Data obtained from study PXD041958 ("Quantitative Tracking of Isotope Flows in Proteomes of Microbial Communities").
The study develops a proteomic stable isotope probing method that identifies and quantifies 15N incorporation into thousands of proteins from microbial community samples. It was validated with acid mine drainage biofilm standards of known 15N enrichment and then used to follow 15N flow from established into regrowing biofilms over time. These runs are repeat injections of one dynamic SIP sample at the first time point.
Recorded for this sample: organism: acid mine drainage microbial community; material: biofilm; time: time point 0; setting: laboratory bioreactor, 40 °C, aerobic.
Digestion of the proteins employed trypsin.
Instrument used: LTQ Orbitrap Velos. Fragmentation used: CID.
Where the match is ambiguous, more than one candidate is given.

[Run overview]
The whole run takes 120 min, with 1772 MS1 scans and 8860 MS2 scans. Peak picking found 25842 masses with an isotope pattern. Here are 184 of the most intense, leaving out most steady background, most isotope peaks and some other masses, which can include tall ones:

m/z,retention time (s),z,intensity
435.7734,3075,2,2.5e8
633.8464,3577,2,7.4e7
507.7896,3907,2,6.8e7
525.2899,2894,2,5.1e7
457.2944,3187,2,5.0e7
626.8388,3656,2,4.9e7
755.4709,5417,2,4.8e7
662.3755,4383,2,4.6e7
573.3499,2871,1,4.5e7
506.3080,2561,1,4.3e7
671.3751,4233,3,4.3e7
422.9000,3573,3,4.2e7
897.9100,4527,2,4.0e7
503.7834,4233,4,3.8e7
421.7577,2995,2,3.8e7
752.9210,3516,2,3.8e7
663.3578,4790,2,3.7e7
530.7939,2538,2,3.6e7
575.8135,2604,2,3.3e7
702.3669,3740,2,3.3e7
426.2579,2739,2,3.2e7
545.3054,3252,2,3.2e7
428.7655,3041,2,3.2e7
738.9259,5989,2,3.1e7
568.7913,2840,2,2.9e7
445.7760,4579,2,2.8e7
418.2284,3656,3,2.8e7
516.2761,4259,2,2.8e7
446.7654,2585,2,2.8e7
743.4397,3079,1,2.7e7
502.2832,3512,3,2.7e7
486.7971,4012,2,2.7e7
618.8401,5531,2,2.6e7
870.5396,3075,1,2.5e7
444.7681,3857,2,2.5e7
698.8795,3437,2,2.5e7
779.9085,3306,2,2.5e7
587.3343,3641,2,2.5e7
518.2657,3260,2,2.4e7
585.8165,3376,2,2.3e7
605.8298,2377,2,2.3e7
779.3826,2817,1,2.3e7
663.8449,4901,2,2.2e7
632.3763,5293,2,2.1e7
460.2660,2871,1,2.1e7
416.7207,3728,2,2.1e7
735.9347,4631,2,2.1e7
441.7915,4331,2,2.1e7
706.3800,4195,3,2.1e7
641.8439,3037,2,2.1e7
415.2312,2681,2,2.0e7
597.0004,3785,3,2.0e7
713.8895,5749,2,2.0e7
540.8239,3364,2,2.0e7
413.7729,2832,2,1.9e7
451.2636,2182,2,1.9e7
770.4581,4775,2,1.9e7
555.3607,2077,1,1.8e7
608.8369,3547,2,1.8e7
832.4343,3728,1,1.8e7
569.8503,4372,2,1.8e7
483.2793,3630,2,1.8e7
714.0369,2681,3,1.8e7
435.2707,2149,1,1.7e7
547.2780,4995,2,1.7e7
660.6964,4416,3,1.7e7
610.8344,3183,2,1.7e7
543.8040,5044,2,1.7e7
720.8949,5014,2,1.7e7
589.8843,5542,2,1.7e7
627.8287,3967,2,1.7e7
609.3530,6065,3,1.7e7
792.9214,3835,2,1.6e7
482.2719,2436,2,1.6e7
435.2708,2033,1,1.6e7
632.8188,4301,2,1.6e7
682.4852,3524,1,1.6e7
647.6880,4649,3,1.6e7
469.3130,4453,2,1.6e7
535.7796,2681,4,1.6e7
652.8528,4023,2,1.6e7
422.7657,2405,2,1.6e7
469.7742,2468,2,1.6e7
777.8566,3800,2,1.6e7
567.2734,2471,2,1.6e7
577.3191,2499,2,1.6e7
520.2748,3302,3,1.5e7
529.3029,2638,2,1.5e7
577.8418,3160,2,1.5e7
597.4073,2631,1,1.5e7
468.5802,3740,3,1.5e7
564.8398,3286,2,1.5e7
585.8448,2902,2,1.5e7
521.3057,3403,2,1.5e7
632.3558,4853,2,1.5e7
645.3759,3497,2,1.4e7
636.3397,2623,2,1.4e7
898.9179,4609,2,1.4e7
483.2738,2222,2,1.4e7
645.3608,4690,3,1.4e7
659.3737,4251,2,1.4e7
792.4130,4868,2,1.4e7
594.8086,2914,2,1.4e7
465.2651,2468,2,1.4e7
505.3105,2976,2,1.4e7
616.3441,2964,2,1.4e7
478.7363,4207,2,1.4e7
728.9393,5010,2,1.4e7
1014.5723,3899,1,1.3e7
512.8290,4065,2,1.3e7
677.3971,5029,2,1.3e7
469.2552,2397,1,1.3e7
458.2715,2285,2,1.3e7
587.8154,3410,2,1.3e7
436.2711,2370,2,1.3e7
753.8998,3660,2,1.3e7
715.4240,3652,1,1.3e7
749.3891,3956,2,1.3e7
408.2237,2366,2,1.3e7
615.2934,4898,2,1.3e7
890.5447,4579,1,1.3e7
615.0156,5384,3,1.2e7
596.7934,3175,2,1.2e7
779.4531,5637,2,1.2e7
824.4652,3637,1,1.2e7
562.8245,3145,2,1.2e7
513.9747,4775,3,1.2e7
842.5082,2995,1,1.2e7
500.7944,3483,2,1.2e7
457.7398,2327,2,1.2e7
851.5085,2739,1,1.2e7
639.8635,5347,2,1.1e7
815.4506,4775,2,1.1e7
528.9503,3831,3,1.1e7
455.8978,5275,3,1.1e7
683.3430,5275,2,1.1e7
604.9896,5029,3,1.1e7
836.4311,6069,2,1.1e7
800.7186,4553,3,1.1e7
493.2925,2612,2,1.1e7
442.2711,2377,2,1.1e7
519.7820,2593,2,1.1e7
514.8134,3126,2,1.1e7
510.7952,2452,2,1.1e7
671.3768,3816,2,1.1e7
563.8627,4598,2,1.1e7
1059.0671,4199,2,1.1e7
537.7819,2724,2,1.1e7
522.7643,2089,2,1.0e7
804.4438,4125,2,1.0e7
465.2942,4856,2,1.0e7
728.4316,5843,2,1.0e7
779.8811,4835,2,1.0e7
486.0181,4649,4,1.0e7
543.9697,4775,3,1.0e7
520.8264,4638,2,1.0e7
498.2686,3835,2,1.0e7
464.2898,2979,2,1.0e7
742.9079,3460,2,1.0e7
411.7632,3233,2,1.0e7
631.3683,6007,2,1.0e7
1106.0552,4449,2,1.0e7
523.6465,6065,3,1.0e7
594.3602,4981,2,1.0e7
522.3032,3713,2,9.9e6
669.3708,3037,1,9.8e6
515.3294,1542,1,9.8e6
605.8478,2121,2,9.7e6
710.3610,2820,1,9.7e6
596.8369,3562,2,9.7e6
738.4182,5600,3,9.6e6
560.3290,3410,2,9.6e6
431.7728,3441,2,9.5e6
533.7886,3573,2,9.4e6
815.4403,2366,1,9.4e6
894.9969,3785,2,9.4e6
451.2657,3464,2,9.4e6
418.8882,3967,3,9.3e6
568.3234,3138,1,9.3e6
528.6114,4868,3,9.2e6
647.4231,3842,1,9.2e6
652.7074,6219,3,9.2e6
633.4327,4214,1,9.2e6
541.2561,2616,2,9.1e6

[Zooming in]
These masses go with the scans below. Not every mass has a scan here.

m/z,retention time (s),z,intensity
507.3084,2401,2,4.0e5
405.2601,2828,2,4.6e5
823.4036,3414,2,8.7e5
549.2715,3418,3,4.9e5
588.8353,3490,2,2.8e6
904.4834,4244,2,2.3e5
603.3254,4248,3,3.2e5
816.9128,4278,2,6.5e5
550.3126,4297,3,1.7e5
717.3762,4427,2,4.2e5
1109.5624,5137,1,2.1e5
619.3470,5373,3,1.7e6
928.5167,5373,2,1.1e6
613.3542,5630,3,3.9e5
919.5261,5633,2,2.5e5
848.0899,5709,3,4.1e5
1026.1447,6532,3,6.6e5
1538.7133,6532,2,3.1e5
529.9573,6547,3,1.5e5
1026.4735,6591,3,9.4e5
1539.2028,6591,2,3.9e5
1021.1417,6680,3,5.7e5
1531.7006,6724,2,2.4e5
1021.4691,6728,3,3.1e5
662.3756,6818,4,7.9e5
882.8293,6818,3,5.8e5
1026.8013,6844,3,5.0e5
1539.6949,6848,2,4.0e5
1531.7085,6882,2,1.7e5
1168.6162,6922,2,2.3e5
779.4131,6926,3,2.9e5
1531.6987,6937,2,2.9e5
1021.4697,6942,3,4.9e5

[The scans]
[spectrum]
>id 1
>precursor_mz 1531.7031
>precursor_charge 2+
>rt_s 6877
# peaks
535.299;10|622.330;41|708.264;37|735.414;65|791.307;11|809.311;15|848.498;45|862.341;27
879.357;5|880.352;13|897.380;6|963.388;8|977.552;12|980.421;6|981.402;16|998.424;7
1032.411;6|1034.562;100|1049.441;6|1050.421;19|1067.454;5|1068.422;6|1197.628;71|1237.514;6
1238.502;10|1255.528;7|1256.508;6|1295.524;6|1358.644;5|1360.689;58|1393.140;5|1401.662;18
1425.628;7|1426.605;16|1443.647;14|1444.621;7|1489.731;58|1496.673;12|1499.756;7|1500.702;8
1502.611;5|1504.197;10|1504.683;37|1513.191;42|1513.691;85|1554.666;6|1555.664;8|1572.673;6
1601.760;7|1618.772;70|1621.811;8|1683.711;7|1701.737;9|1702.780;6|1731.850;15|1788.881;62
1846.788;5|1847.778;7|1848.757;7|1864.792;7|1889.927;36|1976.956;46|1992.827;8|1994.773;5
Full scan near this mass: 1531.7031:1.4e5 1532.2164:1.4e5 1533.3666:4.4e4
Fragment ions: 535.299 y4, 622.330 y5, 735.414 y6, 848.498 y7, 1034.562 y9, 1197.628 y10, 1360.689 y11, 1489.731 y12, 1618.772 y13, 1731.850 y14, 1788.881 y15, 1889.927 y16, 1976.956 y17, 1401.662 y25^2+, 897.380 b8, 998.424 b9, 1443.647 b14, 1572.673 b15, 1701.737 b16, 1864.792 b17, 1601.760 y13-17, 1393.140 y25-17^2+, 708.264 b6-17, 809.311 b7-17, 879.357 b8-18, 880.352 b8-17, 980.421 b9-18, 981.402 b9-17, 1067.454 b10-18, 1068.422 b10-17, 1255.528 b12-18, 1256.508 b12-17, 1425.628 b14-18, 1426.605 b14-17, 1554.666 b15-18, 1555.664 b15-17, 1683.711 b16-18, 1846.788 b17-18, 1847.778 b17-17
Candidates:
#1 QMSTNYTATSSTGLQ(+0.98)EYYGEILSNVFR selected as M+1 | 0.90

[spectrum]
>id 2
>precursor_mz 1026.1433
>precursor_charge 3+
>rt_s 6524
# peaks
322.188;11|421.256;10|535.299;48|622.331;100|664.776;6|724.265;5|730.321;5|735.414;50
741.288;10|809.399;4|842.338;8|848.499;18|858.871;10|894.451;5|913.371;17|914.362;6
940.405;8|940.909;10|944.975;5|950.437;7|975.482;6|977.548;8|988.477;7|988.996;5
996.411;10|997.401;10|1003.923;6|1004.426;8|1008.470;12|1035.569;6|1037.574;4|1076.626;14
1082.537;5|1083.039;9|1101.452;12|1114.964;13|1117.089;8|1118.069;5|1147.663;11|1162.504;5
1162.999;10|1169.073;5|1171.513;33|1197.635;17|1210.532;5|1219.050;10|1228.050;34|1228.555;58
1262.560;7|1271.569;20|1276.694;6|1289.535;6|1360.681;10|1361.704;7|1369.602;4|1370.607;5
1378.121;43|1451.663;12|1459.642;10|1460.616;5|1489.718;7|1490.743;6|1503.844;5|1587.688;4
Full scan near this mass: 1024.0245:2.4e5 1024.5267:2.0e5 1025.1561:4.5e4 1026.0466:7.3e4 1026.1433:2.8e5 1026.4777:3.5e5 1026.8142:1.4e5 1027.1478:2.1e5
Fragment ions: 322.188 y2, 421.256 y3, 535.299 y4, 622.331 y5, 735.414 y6, 848.499 y7, 977.548 y8, 1197.635 y10, 1360.681 y11, 809.399 y13^2+, 894.451 y15^2+, 944.975 y16^2+, 1082.537 y19^2+, 741.288 b6, 842.338 b7, 913.371 b8, 1101.452 b10, 1289.535 b12, 1459.642 b14, 1587.688 b15, 724.265 b6-17, 996.411 b9-18, 997.401 b9-17, 1083.039 y19^2+ isotope
Candidates:
#1 QM(+15.99)STNYTATSSTGLQEYYGEILSNVFR | 0.99

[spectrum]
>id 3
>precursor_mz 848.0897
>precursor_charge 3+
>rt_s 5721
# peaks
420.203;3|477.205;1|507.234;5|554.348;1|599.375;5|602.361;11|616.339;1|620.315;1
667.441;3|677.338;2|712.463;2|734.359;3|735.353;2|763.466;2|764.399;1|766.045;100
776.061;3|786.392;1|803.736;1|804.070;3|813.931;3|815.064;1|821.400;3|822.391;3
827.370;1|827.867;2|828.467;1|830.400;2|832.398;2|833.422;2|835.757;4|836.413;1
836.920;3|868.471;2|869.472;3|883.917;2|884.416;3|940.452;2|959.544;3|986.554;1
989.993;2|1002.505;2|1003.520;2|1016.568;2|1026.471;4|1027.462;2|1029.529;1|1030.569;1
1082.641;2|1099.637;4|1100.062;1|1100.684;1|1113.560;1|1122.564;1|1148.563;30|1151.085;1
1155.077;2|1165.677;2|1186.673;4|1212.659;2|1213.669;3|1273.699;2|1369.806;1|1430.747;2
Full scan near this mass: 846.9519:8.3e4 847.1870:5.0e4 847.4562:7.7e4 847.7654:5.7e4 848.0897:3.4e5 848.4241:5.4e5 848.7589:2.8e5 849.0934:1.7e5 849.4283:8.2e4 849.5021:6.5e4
Fragment ions: 827.370 y13^2+, 883.917 y14^2+, 940.452 y15^2+, 989.993 y16^2+, 1148.563 y19^2+, 766.045 y19^3+, 815.064 y20^3+, 827.867 y13^2+ isotope, 884.416 y14^2+ isotope
Candidates:
#1 VFPGYVLIEM(+15.99)EPTEEVFHYVK | 0.80

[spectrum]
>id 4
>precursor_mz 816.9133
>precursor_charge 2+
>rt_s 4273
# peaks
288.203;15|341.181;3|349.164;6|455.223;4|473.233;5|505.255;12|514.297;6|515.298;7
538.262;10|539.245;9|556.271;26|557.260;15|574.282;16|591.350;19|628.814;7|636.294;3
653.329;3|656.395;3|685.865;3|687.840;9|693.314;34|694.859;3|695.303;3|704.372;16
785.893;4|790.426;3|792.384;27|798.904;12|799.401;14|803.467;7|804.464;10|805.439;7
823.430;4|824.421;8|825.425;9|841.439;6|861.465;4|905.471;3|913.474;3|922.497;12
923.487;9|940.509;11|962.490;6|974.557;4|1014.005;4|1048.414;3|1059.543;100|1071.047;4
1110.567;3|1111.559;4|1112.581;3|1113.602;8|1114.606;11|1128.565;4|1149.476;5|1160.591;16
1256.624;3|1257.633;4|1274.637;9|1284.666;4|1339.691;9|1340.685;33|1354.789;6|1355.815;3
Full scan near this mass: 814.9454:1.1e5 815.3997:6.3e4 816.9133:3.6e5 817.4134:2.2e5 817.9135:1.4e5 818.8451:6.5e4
Fragment ions: 349.164 y3, 505.255 y5, 636.294 y6, 693.314 y7, 792.384 y8, 905.471 y9, 962.490 y10, 1059.543 y11, 1160.591 y12, 1274.637 y13, 473.233 b5, 574.282 b6, 841.439 b9, 940.509 b10, 1128.565 b12, 1284.666 b14, 1256.624 y13-18, 628.814 y13-18^2+, 341.181 b4-18, 455.223 b5-18, 556.271 b6-18, 557.260 b6-17, 653.329 b7-18, 823.430 b9-18, 824.421 b9-17, 922.497 b10-18, 923.487 b10-17, 1110.567 b12-18, 1257.633 y13-18 isotope
Candidates:
#1 SGTLNTPGIVGMGVACR | 0.99

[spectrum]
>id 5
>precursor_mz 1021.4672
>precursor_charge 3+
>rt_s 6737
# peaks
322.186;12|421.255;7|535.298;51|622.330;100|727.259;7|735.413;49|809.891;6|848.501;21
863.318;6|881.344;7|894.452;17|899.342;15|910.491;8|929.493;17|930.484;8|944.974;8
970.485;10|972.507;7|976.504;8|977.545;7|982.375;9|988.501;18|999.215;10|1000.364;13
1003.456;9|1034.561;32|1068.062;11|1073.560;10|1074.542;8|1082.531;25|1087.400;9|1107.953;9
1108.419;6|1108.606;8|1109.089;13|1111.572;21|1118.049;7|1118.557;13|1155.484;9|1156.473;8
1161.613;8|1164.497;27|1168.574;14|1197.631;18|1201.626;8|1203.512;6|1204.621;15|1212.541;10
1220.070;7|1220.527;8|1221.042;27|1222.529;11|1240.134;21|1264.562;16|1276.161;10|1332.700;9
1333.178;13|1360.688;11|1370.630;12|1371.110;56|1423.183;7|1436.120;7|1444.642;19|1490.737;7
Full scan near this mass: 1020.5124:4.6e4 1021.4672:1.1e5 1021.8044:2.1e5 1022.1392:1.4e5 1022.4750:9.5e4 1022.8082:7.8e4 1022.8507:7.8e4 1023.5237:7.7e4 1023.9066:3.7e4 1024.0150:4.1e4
Relative to scan 2, the neutral mass is about 14.03 Da lighter. Shared peaks include scan 2's y6, y7, y8, y10, y11, y15^2+, y16^2+ and y19^2+. Moved by the same mass: that scan's b6 to 727.259, b8 to 899.342.
Fragment ions: 322.186 y2, 421.255 y3, 535.298 y4, 622.330 y5, 735.413 y6, 848.501 y7, 977.545 y8, 1034.561 y9, 1197.631 y10, 1360.688 y11, 894.452 y15^2+, 944.974 y16^2+, 1082.531 y19^2+, 1118.049 y20^2+, 1168.574 y21^2+, 727.259 b6, 899.342 b8, 982.375 b9-18, 1118.557 y20^2+ isotope
Candidates:
#1 Q(+0.98)MSTN(+0.98)YTATSSTGLQEYYGEILSNVFR | 0.98

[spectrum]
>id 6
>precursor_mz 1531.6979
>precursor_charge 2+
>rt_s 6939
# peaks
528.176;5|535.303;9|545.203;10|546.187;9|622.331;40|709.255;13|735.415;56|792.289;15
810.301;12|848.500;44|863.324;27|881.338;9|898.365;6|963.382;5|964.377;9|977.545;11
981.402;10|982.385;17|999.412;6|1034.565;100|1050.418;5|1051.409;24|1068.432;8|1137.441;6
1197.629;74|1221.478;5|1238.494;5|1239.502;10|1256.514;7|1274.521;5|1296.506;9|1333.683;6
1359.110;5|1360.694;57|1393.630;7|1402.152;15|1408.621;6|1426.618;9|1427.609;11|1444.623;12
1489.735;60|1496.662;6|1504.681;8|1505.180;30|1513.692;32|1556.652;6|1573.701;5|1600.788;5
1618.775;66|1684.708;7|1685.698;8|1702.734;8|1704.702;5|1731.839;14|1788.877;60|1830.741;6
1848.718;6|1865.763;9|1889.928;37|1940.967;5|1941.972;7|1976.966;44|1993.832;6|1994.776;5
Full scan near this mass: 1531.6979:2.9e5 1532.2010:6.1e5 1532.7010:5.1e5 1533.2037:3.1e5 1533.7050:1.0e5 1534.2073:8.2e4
Same neutral mass as scan 5, in a different charge state, but 3 min later. A modification may sit on another residue here, which would move the fragments between the two sites. Shared peaks include that scan's y4, y5, y6, y7, y8, y9, y10 and y11.
Fragment ions: 535.303 y4, 622.331 y5, 735.415 y6, 848.500 y7, 977.545 y8, 1034.565 y9, 1197.629 y10, 1360.694 y11, 1489.735 y12, 1618.775 y13, 1731.839 y14, 1788.877 y15, 1889.928 y16, 1976.966 y17, 1402.152 y25^2+, 898.365 b8, 999.412 b9, 1274.521 b12, 1444.623 b14, 1702.734 b16, 1865.763 b17, 1393.630 y25-17^2+, 545.203 b5-18, 546.187 b5-17, 709.255 b6-17, 810.301 b7-17, 881.338 b8-17, 981.402 b9-18, 982.385 b9-17, 1068.432 b10-18, 1256.514 b12-18, 1426.618 b14-18, 1427.609 b14-17, 1556.652 b15-17, 1684.708 b16-18, 1685.698 b16-17
Candidates:
#1 QMSTN(+0.98)YTATSSTGLQ(+0.98)EYYGEILSNVFR | 0.85

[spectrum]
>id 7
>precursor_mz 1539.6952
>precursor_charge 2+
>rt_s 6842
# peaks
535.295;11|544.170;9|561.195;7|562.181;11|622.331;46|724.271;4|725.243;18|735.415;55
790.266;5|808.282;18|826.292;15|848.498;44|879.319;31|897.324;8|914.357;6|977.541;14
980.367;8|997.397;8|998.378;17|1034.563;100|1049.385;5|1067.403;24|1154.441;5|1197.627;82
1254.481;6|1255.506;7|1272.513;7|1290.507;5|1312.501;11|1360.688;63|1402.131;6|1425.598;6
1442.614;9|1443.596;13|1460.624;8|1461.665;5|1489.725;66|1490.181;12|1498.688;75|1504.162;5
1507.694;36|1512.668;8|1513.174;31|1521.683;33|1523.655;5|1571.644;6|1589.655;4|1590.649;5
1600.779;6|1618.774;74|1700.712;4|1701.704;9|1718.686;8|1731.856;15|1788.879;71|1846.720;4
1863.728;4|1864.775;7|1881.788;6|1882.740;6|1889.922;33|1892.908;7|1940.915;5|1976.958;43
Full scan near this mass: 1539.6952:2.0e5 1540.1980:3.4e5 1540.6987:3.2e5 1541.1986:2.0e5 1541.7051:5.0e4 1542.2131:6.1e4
Against scan 2, the neutral mass is about 1.97 Da heavier. Shared peaks include scan 2's y4, y5, y6, y7, y8, y10 and y11. Shifted by that mass: scan 2's b15 to 1589.655.
Fragment ions: 535.295 y4, 622.331 y5, 735.415 y6, 848.498 y7, 977.541 y8, 1034.563 y9, 1197.627 y10, 1360.688 y11, 1489.725 y12, 1618.774 y13, 1731.856 y14, 1788.879 y15, 1889.922 y16, 1976.958 y17, 914.357 b8, 1290.507 b12, 1460.624 b14, 1589.655 b15, 561.195 b5-18, 562.181 b5-17, 725.243 b6-17, 826.292 b7-17, 897.324 b8-17, 997.397 b9-18, 998.378 b9-17, 1272.513 b12-18, 1442.614 b14-18, 1443.596 b14-17, 1571.644 b15-18, 1507.694 p-64^2+, 1590.649 b15 isotope
Candidates:
#1 QM(+15.99)STN(+0.98)YTATSSTGLQ(+0.98)EYYGEILSNVFR | 0.75
#2 Q(+0.98)M(+15.99)STNYTATSSTGLQ(+0.98)EYYGEILSNVFR | 0.15
The peaks do not settle the modification site.

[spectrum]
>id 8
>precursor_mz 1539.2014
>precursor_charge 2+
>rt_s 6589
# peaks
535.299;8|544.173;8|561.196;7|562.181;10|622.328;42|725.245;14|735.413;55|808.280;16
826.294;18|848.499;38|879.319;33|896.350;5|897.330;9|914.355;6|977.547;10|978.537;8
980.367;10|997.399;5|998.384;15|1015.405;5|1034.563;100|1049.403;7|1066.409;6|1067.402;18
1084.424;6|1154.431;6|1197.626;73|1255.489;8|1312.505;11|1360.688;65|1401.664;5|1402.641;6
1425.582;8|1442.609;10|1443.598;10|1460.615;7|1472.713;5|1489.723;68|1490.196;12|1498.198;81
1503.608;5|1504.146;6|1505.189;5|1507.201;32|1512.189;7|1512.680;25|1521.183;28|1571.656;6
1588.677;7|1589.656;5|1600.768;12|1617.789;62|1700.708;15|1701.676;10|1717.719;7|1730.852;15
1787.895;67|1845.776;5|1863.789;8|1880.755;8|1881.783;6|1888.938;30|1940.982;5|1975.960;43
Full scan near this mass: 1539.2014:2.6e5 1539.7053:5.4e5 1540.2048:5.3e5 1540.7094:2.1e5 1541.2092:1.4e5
Against scan 2, the neutral mass is about 0.98 Da heavier. Recurring here: scan 2's y4, y5, y6, y7, y8, y10 and y11. Moved by the same mass: scan 2's b8 to 914.355, b14 to 1460.615, b15 to 1588.677.
Fragment ions: 535.299 y4, 622.328 y5, 735.413 y6, 848.499 y7, 977.547 y8, 1034.563 y9, 1197.626 y10, 1360.688 y11, 1489.723 y12, 1617.789 y13, 1730.852 y14, 1787.895 y15, 1888.938 y16, 1975.960 y17, 1401.664 y25^2+, 914.355 b8, 1015.405 b9, 1460.615 b14, 1588.677 b15, 1717.719 b16, 1472.713 y12-17, 1600.768 y13-17, 561.196 b5-18, 562.181 b5-17, 725.245 b6-17, 826.294 b7-17, 896.350 b8-18, 897.330 b8-17, 997.399 b9-18, 998.384 b9-17, 1084.424 b10-18, 1442.609 b14-18, 1443.598 b14-17, 1571.656 b15-17, 1700.708 b16-17, 1507.201 p-64^2+
Candidates:
#1 QM(+15.99)STN(+0.98)YTATSSTGLQEYYGEILSNVFR | 0.85
#2 Q(+0.98)M(+15.99)STNYTATSSTGLQEYYGEILSNVFR | 0.05
The peaks do not settle the modification site.

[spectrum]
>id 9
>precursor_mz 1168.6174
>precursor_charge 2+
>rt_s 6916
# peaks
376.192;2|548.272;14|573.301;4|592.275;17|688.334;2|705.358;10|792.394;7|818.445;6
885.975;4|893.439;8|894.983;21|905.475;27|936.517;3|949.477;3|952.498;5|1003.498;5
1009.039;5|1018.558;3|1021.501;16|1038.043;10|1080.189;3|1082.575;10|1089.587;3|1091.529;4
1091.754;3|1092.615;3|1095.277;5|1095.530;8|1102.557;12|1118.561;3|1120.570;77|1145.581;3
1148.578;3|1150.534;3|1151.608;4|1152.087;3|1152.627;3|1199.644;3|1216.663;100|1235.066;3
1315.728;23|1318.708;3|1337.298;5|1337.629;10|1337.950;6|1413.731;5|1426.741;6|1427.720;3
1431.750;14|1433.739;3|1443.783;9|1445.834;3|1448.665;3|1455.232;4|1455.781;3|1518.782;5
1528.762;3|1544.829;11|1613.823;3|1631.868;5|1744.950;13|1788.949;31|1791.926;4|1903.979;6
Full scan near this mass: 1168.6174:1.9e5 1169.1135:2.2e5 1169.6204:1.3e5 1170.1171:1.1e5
Fragment ions: 592.275 y5, 705.358 y6, 818.445 y7, 905.475 y8, 1018.558 y9, 1216.663 y11, 1315.728 y12, 1443.783 y13, 1544.829 y14, 1788.949 y16, 894.983 y16^2+, 1903.979 y17, 952.498 y17^2+, 1009.039 y18^2+, 1082.575 y19^2+, 548.272 b5, 792.394 b7, 893.439 b8, 1021.501 b9, 1120.570 b10, 1431.750 b13, 1518.782 b14, 1631.868 b15, 1744.950 b16, 688.334 y6-17, 1199.644 y11-17, 885.975 y16-18^2+, 1003.498 b9-18, 1102.557 b10-18, 1413.731 b13-18, 573.301 int(PFTQV)
Candidates:
#1 TAFLDPFTQVPTLSLICNIKD | 0.99

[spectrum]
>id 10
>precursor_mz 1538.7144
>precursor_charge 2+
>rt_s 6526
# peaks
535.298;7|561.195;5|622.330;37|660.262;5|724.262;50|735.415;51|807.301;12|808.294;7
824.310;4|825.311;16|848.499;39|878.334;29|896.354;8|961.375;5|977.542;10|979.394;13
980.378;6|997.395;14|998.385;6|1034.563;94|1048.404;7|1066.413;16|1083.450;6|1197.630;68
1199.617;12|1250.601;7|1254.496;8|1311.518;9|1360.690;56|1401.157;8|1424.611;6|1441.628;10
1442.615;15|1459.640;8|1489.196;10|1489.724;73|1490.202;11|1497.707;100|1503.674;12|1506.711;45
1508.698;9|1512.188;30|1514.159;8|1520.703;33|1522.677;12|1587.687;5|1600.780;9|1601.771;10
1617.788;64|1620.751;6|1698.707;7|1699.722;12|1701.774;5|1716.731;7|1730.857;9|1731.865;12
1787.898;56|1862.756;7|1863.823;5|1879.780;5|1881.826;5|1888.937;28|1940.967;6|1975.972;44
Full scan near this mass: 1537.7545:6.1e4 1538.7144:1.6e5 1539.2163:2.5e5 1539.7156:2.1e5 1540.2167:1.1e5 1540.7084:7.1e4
The same neutral mass as scan 2, in a different charge state and at about the same time. Shared peaks include scan 2's b15, y4, y5, y6, y7, y8, y10 and y11.
Fragment ions: 535.298 y4, 622.330 y5, 735.415 y6, 848.499 y7, 977.542 y8, 1034.563 y9, 1197.630 y10, 1360.690 y11, 1489.724 y12, 1617.788 y13, 1730.857 y14, 1787.898 y15, 1888.937 y16, 1975.972 y17, 1401.157 y25^2+, 1459.640 b14, 1587.687 b15, 1716.731 b16, 1879.780 b17, 1600.780 y13-17, 561.195 b5-17, 724.262 b6-17, 825.311 b7-17, 896.354 b8-17, 997.395 b9-17, 1083.450 b10-18, 1441.628 b14-18, 1442.615 b14-17, 1698.707 b16-18, 1699.722 b16-17, 1862.756 b17-17, 1506.711 p-64^2+, 1601.771 y13-17 isotope, 1731.865 y14 isotope
Candidates:
#1 QM(+15.99)STNYTATSSTGLQEYYGEILSNVFR | 0.99

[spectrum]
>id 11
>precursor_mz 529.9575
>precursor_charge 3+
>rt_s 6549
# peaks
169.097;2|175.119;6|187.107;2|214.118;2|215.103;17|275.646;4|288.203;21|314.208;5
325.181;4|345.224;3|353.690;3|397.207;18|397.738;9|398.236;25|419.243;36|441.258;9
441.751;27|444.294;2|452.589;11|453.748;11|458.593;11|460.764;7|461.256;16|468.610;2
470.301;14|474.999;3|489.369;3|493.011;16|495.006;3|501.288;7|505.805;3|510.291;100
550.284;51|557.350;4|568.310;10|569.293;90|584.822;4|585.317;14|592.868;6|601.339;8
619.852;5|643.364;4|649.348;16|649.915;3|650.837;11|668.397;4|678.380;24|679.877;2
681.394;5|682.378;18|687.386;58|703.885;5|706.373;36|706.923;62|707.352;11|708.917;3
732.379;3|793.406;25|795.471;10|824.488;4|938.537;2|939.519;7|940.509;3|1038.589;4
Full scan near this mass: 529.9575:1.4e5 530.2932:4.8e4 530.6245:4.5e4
Fragment ions: no assignments
Candidates: unknown

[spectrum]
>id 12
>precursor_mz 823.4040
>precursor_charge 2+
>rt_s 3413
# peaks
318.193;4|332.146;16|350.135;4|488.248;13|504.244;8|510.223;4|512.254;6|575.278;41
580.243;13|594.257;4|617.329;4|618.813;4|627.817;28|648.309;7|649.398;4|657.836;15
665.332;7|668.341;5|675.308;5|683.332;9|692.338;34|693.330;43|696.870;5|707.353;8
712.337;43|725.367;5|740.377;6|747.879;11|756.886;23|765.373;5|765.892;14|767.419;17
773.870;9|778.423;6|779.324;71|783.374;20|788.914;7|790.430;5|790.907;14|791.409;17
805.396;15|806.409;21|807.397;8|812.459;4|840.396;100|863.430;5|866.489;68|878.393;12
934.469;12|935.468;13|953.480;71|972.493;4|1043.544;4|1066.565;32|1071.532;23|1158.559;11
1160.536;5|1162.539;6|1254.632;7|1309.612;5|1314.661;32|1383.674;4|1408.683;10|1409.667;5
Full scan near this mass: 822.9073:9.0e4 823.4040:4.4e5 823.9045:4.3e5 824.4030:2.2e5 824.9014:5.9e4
Fragment ions: 332.146 y3, 488.248 y4, 575.278 y5, 712.337 y6, 783.374 y7, 840.396 y8, 953.480 y9, 1066.565 y10, 1254.632 y12, 627.817 y12^2+, 1383.674 y13, 692.338 y13^2+, 773.870 y14^2+, 580.243 b5, 693.330 b6, 806.409 b7, 863.430 b8, 934.469 b9, 1071.532 b10, 1158.559 b11, 1314.661 b12, 657.836 b12^2+, 756.886 b14^2+, 935.468 y9-18, 618.813 y12-18^2+, 683.332 y13-18^2+, 747.879 b14-18^2+, 665.332 a6, 350.135 int(YEG)
Candidates:
#1 VYEGMIIGAHSRPTD | 0.99

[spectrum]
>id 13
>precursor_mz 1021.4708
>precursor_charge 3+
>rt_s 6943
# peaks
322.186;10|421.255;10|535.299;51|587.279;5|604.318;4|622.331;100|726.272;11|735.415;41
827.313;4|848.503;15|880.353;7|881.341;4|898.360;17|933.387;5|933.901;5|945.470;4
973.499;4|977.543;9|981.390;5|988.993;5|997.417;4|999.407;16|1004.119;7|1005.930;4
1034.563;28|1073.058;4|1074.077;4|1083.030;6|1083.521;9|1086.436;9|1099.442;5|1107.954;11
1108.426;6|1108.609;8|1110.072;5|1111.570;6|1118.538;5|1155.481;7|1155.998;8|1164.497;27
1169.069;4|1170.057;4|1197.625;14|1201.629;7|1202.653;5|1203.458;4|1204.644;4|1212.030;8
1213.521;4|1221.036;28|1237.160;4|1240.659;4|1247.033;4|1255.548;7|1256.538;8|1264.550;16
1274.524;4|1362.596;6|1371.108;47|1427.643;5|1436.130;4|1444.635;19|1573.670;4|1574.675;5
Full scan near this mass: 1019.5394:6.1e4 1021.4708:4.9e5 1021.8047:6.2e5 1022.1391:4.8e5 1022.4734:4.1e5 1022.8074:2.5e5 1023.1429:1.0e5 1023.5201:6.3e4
The same neutral mass as scan 6, in a different charge state and at about the same time. A modification may sit on another residue here, which would move the fragments between the two sites. The peaks in common include that scan's b14, y4, y5, y6, y7, y8, y9 and y10.
Fragment ions: 322.186 y2, 421.255 y3, 535.299 y4, 622.331 y5, 735.415 y6, 848.503 y7, 977.543 y8, 1034.563 y9, 1197.625 y10, 945.470 y16^2+, 988.993 y17^2+, 1083.030 y19^2+, 1118.538 y20^2+, 1169.069 y21^2+, 726.272 b6, 827.313 b7, 898.360 b8, 999.407 b9, 1086.436 b10, 1274.524 b12, 1444.635 b14, 1573.670 b15, 604.318 y5-18, 880.353 b8-18, 881.341 b8-17, 981.390 b9-18, 1155.481 b11-18, 1574.675 b15 isotope
Candidates:
#1 Q(+0.98)MSTNYTATSSTGLQ(+0.98)EYYGEILSNVFR | 0.55
#2 QMSTN(+0.98)YTATSSTGLQ(+0.98)EYYGEILSNVFR | 0.40
The peaks do not settle the modification site.

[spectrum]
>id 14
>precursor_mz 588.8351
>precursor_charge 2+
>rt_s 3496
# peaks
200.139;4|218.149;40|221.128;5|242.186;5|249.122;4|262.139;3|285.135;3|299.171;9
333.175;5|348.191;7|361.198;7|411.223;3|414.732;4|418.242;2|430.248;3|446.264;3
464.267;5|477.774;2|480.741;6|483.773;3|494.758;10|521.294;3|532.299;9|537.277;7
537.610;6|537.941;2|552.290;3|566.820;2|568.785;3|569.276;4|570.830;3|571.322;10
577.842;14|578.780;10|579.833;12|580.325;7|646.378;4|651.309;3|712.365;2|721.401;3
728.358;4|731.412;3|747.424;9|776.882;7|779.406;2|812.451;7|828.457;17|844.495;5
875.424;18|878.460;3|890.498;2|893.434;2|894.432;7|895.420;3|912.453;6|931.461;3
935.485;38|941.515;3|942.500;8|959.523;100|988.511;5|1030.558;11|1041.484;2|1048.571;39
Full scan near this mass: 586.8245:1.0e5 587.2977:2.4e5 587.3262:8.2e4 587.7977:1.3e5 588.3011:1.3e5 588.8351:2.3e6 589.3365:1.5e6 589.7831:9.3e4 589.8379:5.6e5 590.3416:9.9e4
Fragment ions: 218.149 y2, 333.175 y3, 446.264 y4, 646.378 y6, 747.424 y7, 878.460 y8, 935.485 y9, 1048.571 y10, 242.186 b2, 430.248 b4, 731.412 b7, 844.495 b8, 959.523 b9, 1030.558 b10, 200.139 y2-18, 941.515 b9-18, 942.500 b9-17, 579.833 p-18^2+, 580.325 p-17^2+
Candidates:
#1 KLGMTTVLDAK | 0.99

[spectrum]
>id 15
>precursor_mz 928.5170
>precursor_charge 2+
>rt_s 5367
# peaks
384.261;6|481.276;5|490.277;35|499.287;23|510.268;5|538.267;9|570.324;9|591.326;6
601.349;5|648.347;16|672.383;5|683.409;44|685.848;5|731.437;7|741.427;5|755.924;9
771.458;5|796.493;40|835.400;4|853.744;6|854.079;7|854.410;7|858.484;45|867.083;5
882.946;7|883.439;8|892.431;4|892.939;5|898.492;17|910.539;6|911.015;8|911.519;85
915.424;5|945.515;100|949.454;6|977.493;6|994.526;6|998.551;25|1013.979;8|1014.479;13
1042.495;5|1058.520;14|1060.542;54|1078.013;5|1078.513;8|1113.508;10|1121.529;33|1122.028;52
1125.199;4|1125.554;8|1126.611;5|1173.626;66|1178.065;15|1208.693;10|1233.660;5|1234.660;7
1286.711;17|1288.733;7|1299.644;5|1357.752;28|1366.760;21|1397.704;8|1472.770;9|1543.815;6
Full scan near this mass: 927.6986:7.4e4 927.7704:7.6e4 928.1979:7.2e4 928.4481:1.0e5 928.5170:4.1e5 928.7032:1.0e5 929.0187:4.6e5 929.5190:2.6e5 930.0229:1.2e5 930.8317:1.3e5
Fragment ions: 490.277 y4, 591.326 y5, 648.347 y6, 858.484 y8, 945.515 y9, 1060.542 y10, 1173.626 y11, 1286.711 y12, 1357.752 y13, 1472.770 y14, 1543.815 y15, 384.261 b4, 499.287 b5, 570.324 b6, 683.409 b7, 796.493 b8, 911.519 b9, 998.551 b10, 1208.693 b12, 1366.760 b14, 481.276 b5-18
Candidates:
#1 KALADAILDSPLGTPFAR | 0.99

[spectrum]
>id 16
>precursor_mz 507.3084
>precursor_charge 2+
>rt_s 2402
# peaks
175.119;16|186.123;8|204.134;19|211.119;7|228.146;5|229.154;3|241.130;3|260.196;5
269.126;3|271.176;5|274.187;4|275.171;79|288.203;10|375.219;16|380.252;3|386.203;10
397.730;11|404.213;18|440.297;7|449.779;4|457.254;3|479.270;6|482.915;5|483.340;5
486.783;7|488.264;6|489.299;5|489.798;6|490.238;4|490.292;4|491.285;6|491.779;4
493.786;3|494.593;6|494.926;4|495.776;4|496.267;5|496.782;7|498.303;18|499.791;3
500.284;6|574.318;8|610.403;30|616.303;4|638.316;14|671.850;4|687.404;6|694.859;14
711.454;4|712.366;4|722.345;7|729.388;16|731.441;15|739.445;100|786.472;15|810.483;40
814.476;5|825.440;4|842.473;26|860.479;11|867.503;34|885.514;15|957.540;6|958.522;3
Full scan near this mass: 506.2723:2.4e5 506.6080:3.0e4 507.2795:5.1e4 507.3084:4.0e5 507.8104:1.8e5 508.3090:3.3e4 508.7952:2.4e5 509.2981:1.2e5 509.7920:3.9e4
Fragment ions: 204.134 y2, 275.171 y3, 404.213 y4, 574.318 y6, 687.404 y7, 786.472 y8, 228.146 b2, 440.297 b4, 610.403 b6, 739.445 b7, 810.483 b8, 867.503 b9, 186.123 y2-18, 386.203 y4-18, 211.119 b2-17, 711.454 a7, 498.303 p-18^2+
Candidates:
#1 ARVLAVEAGK | 0.99

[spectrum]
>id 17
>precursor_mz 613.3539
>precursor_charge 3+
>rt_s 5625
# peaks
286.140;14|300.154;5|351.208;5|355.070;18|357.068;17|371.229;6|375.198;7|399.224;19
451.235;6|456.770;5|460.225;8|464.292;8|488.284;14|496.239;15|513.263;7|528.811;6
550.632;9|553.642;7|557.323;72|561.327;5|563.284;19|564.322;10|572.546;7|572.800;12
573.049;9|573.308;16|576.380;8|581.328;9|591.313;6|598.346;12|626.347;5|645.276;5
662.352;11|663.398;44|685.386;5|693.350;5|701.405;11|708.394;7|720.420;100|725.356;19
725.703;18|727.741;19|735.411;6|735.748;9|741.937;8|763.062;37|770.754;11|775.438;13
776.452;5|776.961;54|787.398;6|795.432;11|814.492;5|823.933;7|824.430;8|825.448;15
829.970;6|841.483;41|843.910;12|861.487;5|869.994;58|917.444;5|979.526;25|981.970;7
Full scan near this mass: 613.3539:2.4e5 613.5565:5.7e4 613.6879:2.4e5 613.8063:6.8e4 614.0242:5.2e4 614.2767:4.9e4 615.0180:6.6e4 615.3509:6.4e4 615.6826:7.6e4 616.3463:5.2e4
Fragment ions: 460.225 y4, 573.308 y5, 701.405 y6, 351.208 y6^2+, 814.492 y7, 464.292 y8^2+, 528.811 y9^2+, 557.323 y10^2+, 663.398 y12^2+, 720.420 y13^2+, 776.961 y14^2+, 841.483 y15^2+, 561.327 y15^3+, 869.994 y16^2+, 286.140 b3, 399.224 b4, 513.263 b5, 626.347 b6, 598.346 y11-17^2+, 861.487 y16-17^2+, 496.239 b5-17, 708.394 b7-17, 371.229 a4, 300.154 int(GEL)
Candidates:
#1 VGELNLVGEIIKLNGNR | 0.99

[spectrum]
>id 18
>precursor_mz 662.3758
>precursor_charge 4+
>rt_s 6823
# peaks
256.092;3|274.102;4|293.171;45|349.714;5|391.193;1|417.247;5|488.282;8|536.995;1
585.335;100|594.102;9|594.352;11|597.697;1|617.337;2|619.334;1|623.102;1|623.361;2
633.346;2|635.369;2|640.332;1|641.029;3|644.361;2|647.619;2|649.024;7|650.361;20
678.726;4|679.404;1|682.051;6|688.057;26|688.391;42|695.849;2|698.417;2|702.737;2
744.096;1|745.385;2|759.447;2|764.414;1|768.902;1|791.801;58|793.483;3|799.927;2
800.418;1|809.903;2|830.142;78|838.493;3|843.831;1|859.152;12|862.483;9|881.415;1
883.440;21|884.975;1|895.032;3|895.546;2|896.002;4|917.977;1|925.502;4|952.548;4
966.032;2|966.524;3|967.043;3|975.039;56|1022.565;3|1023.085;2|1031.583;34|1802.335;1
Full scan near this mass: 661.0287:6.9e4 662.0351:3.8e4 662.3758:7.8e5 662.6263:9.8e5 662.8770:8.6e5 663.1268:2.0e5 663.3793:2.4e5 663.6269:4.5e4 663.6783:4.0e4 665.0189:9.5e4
Fragment ions: 417.247 y3, 488.282 y4, 585.335 y5, 293.171 y5^2+, 698.417 y6, 349.714 y6^2+, 536.995 y14^3+, 862.483 y15^2+, 702.737 y19^3+, 759.447 y21^3+, 791.801 y22^3+, 594.102 y22^4+, 830.142 y23^3+, 859.152 y24^3+, 274.102 b3, 640.332 b7, 925.502 b18^2+, 617.337 b18^3+, 975.039 b19^2+, 650.361 b19^3+, 1031.583 b20^2+, 688.057 b20^3+, 744.096 b22^3+, 966.524 y9-17, 256.092 b3-18, 966.032 b19-18^2+, 1022.565 b20-18^2+, 594.352 y22^4+ isotope, 688.391 b20^3+ isotope
Candidates:
#1 ASDPAVVAVLDKLREVEGVIPALER | 0.99

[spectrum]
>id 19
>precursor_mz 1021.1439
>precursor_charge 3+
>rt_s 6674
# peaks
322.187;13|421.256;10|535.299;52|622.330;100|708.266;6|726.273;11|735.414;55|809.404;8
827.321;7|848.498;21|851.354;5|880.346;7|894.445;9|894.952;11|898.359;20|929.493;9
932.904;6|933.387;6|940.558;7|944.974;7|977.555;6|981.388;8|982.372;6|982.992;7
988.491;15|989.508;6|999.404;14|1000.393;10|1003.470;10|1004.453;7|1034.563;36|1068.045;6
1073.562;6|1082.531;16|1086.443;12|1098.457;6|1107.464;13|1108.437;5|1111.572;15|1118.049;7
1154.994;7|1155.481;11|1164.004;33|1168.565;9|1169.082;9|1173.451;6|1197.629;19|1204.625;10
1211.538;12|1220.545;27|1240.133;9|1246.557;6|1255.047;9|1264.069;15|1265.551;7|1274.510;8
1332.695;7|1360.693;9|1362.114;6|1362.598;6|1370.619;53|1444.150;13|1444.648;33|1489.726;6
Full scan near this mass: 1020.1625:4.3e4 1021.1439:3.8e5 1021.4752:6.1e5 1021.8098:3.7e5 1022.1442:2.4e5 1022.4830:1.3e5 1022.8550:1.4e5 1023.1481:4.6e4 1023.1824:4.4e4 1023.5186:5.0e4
Relative to scan 5, this peptide measures about 0.97 Da lighter. Recurring here: that scan's y9, y10, y11, y15^2+, y16^2+, y19^2+, y20^2+ and y21^2+. Moved by the same mass: scan 5's b6 to 726.273, b8 to 898.359.
Fragment ions: 322.187 y2, 421.256 y3, 535.299 y4, 622.330 y5, 735.414 y6, 848.498 y7, 977.555 y8, 1034.563 y9, 1197.629 y10, 1360.693 y11, 1489.726 y12, 809.404 y13^2+, 894.445 y15^2+, 944.974 y16^2+, 988.491 y17^2+, 1082.531 y19^2+, 1118.049 y20^2+, 1168.565 y21^2+, 726.273 b6, 827.321 b7, 898.359 b8, 999.404 b9, 1086.443 b10, 1274.510 b12, 1444.648 b14, 708.266 b6-18, 880.346 b8-18, 981.388 b9-18, 982.372 b9-17, 1155.481 b11-18, 894.952 y15^2+ isotope
Candidates:
#1 Q(+0.98)MSTNYTATSSTGLQEYYGEILSNVFR | 0.70
#2 QMSTN(+0.98)YTATSSTGLQEYYGEILSNVFR | 0.30
The peaks do not settle the modification site.

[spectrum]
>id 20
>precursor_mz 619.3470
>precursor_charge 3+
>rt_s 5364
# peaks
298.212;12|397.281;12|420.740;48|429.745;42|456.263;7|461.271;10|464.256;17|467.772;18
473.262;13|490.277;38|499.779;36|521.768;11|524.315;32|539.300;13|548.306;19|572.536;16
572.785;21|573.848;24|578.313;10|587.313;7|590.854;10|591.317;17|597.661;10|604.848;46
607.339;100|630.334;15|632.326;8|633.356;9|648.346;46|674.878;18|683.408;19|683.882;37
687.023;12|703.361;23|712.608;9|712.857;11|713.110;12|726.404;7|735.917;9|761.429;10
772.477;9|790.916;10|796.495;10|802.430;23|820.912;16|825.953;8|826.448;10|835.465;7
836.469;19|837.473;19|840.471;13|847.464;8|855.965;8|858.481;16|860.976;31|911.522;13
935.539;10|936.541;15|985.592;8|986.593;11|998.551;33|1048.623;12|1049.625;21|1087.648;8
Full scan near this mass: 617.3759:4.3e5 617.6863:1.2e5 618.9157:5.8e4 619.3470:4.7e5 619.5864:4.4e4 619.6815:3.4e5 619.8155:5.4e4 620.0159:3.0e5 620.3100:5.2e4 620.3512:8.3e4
The same neutral mass as scan 15, at another charge and at about the same time. The peaks in common include that scan's b7, b8, b9, b10, y4, y6 and y8.
Fragment ions: 490.277 y4, 648.346 y6, 761.429 y7, 858.481 y8, 429.745 y8^2+, 473.262 y9^2+, 587.313 y11^2+, 683.408 b7, 796.495 b8, 911.522 b9, 456.263 b9^2+, 998.551 b10, 499.779 b10^2+, 548.306 b11^2+, 604.848 b12^2+, 633.356 b13^2+, 683.882 b14^2+, 630.334 y6-18, 840.471 y8-18, 420.740 y8-18^2+, 464.256 y9-18^2+, 521.768 y10-18^2+, 578.313 y11-18^2+, 539.300 b11-18^2+, 674.878 b14-18^2+, 298.212 int(AIL)
Candidates:
#1 KALADAILDSPLGTPFAR | 0.90

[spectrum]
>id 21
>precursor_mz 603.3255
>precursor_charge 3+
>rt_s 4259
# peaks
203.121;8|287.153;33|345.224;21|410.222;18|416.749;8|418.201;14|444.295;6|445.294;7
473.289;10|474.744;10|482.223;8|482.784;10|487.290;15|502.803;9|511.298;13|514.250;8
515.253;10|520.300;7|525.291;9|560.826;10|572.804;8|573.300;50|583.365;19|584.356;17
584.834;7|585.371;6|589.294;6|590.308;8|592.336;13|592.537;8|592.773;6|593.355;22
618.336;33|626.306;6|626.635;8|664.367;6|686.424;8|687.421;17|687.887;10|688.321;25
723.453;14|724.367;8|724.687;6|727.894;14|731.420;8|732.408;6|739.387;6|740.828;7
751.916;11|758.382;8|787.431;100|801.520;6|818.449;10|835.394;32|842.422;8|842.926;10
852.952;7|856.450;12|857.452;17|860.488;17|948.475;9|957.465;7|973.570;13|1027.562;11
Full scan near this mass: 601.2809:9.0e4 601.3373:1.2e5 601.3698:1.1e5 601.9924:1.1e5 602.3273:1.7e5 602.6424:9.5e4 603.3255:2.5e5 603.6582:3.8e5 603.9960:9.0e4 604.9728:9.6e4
Fragment ions: 573.300 y5, 287.153 y5^2+, 688.321 y6, 835.394 y7, 418.201 y7^2+, 948.475 y8, 474.744 y8^2+, 572.804 y10^2+, 664.367 b6, 860.488 b8, 973.570 b9, 487.290 b9^2+, 560.826 b10^2+, 618.336 b11^2+, 724.367 y13-18^2+
Candidates:
#1 IKTGTYPVIFDPETAR | 0.90

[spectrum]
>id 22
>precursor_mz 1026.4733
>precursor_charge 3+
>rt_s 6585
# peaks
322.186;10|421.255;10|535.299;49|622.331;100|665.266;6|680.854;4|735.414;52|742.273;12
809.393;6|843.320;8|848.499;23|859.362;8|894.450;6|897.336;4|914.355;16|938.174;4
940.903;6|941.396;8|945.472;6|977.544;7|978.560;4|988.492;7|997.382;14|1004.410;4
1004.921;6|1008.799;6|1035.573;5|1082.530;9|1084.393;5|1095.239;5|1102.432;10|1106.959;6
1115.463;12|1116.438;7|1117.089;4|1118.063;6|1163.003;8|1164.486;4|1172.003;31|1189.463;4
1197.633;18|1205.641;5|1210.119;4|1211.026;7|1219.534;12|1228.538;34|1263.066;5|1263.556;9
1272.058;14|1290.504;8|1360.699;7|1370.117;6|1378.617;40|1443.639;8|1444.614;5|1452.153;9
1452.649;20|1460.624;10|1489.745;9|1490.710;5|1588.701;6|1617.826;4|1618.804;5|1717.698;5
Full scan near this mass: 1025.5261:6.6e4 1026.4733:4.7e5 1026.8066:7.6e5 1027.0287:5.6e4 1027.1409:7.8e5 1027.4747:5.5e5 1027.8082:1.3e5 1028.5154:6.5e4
Fragment ions: 322.186 y2, 421.255 y3, 535.299 y4, 622.331 y5, 735.414 y6, 848.499 y7, 977.544 y8, 1197.633 y10, 1360.699 y11, 680.854 y11^2+, 1489.745 y12, 809.393 y13^2+, 894.450 y15^2+, 988.492 y17^2+, 1082.530 y19^2+, 1118.063 y20^2+, 742.273 b6, 843.320 b7, 914.355 b8, 1102.432 b10, 1189.463 b11, 1290.504 b12, 1460.624 b14, 1588.701 b15, 1717.698 b16, 897.336 b8-17, 997.382 b9-18
Candidates:
#1 QM(+15.99)STN(+0.98)YTATSSTGLQEYYGEILSNVFR | 0.50
#2 Q(+0.98)M(+15.99)STNYTATSSTGLQEYYGEILSNVFR | 0.45
The peaks do not settle the modification site.

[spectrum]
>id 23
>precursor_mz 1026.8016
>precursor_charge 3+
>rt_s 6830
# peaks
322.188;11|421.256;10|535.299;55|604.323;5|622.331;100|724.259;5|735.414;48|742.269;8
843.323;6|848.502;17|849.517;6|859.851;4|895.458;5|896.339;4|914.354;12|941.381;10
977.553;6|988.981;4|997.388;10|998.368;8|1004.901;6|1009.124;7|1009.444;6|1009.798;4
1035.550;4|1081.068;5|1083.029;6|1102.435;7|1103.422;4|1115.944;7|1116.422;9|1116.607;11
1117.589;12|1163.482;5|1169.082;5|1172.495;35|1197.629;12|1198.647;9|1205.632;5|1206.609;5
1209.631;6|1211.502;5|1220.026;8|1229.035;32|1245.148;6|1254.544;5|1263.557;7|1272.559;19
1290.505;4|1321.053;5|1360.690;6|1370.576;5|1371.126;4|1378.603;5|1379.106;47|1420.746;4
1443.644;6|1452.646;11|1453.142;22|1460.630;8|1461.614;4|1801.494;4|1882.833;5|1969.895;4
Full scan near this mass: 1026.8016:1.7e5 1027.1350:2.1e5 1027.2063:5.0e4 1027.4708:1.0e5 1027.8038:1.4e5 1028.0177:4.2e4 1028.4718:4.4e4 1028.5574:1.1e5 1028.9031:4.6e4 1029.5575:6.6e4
Against scan 8, this peptide measures about 0.99 Da heavier. Shared peaks include scan 8's b14, y4, y5, y6, y7, y8, y10 and y11.
Fragment ions: 322.188 y2, 421.256 y3, 535.299 y4, 622.331 y5, 735.414 y6, 848.502 y7, 977.553 y8, 1197.629 y10, 1360.690 y11, 988.981 y17^2+, 1083.029 y19^2+, 1169.082 y21^2+, 742.269 b6, 843.323 b7, 914.354 b8, 1102.435 b10, 1290.505 b12, 1460.630 b14, 604.323 y5-18, 724.259 b6-18, 896.339 b8-18, 997.388 b9-18, 998.368 b9-17
Candidates:
#1 QM(+15.99)STN(+0.98)YTATSSTGLQ(+0.98)EYYGEILSNVFR | 0.60
#2 Q(+0.98)M(+15.99)STNYTATSSTGLQ(+0.98)EYYGEILSNVFR | 0.35
The peaks do not settle the modification site.

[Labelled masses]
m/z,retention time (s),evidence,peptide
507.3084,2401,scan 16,ARVLAVEAGK
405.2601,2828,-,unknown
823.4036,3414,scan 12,VYEGMIIGAHSRPTD
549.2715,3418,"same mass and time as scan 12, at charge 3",VYEGMIIGAHSRPTD
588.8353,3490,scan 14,KLGMTTVLDAK
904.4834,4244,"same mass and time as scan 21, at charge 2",IKTGTYPVIFDPETAR
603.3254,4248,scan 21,IKTGTYPVIFDPETAR
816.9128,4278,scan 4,SGTLNTPGIVGMGVACR
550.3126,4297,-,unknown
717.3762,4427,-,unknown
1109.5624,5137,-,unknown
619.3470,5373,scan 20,KALADAILDSPLGTPFAR
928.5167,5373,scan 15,KALADAILDSPLGTPFAR
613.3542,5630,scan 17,VGELNLVGEIIKLNGNR
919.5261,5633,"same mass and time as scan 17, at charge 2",VGELNLVGEIIKLNGNR
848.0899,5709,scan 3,VFPGYVLIEM(+15.99)EPTEEVFHYVK (uncertain)
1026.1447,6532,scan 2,QM(+15.99)STNYTATSSTGLQEYYGEILSNVFR
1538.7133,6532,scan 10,QM(+15.99)STNYTATSSTGLQEYYGEILSNVFR
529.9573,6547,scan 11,unknown
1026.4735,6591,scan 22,QM(+15.99)STN(+0.98)YTATSSTGLQEYYGEILSNVFR (site uncertain)
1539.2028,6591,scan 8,QM(+15.99)STN(+0.98)YTATSSTGLQEYYGEILSNVFR (site uncertain)
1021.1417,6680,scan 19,Q(+0.98)MSTNYTATSSTGLQEYYGEILSNVFR (site uncertain)
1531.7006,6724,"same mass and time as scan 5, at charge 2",Q(+0.98)MSTN(+0.98)YTATSSTGLQEYYGEILSNVFR
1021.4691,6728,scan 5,Q(+0.98)MSTN(+0.98)YTATSSTGLQEYYGEILSNVFR
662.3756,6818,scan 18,ASDPAVVAVLDKLREVEGVIPALER
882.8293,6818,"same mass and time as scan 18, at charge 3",ASDPAVVAVLDKLREVEGVIPALER
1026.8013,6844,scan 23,QM(+15.99)STN(+0.98)YTATSSTGLQ(+0.98)EYYGEILSNVFR (site uncertain)
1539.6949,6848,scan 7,QM(+15.99)STN(+0.98)YTATSSTGLQ(+0.98)EYYGEILSNVFR (site uncertain)
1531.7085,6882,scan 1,QMSTNYTATSSTGLQ(+0.98)EYYGEILSNVFR selected as M+1
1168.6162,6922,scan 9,TAFLDPFTQVPTLSLICNIKD
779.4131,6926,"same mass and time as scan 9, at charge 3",TAFLDPFTQVPTLSLICNIKD
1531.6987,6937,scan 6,QMSTN(+0.98)YTATSSTGLQ(+0.98)EYYGEILSNVFR
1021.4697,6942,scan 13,Q(+0.98)MSTNYTATSSTGLQ(+0.98)EYYGEILSNVFR (site uncertain)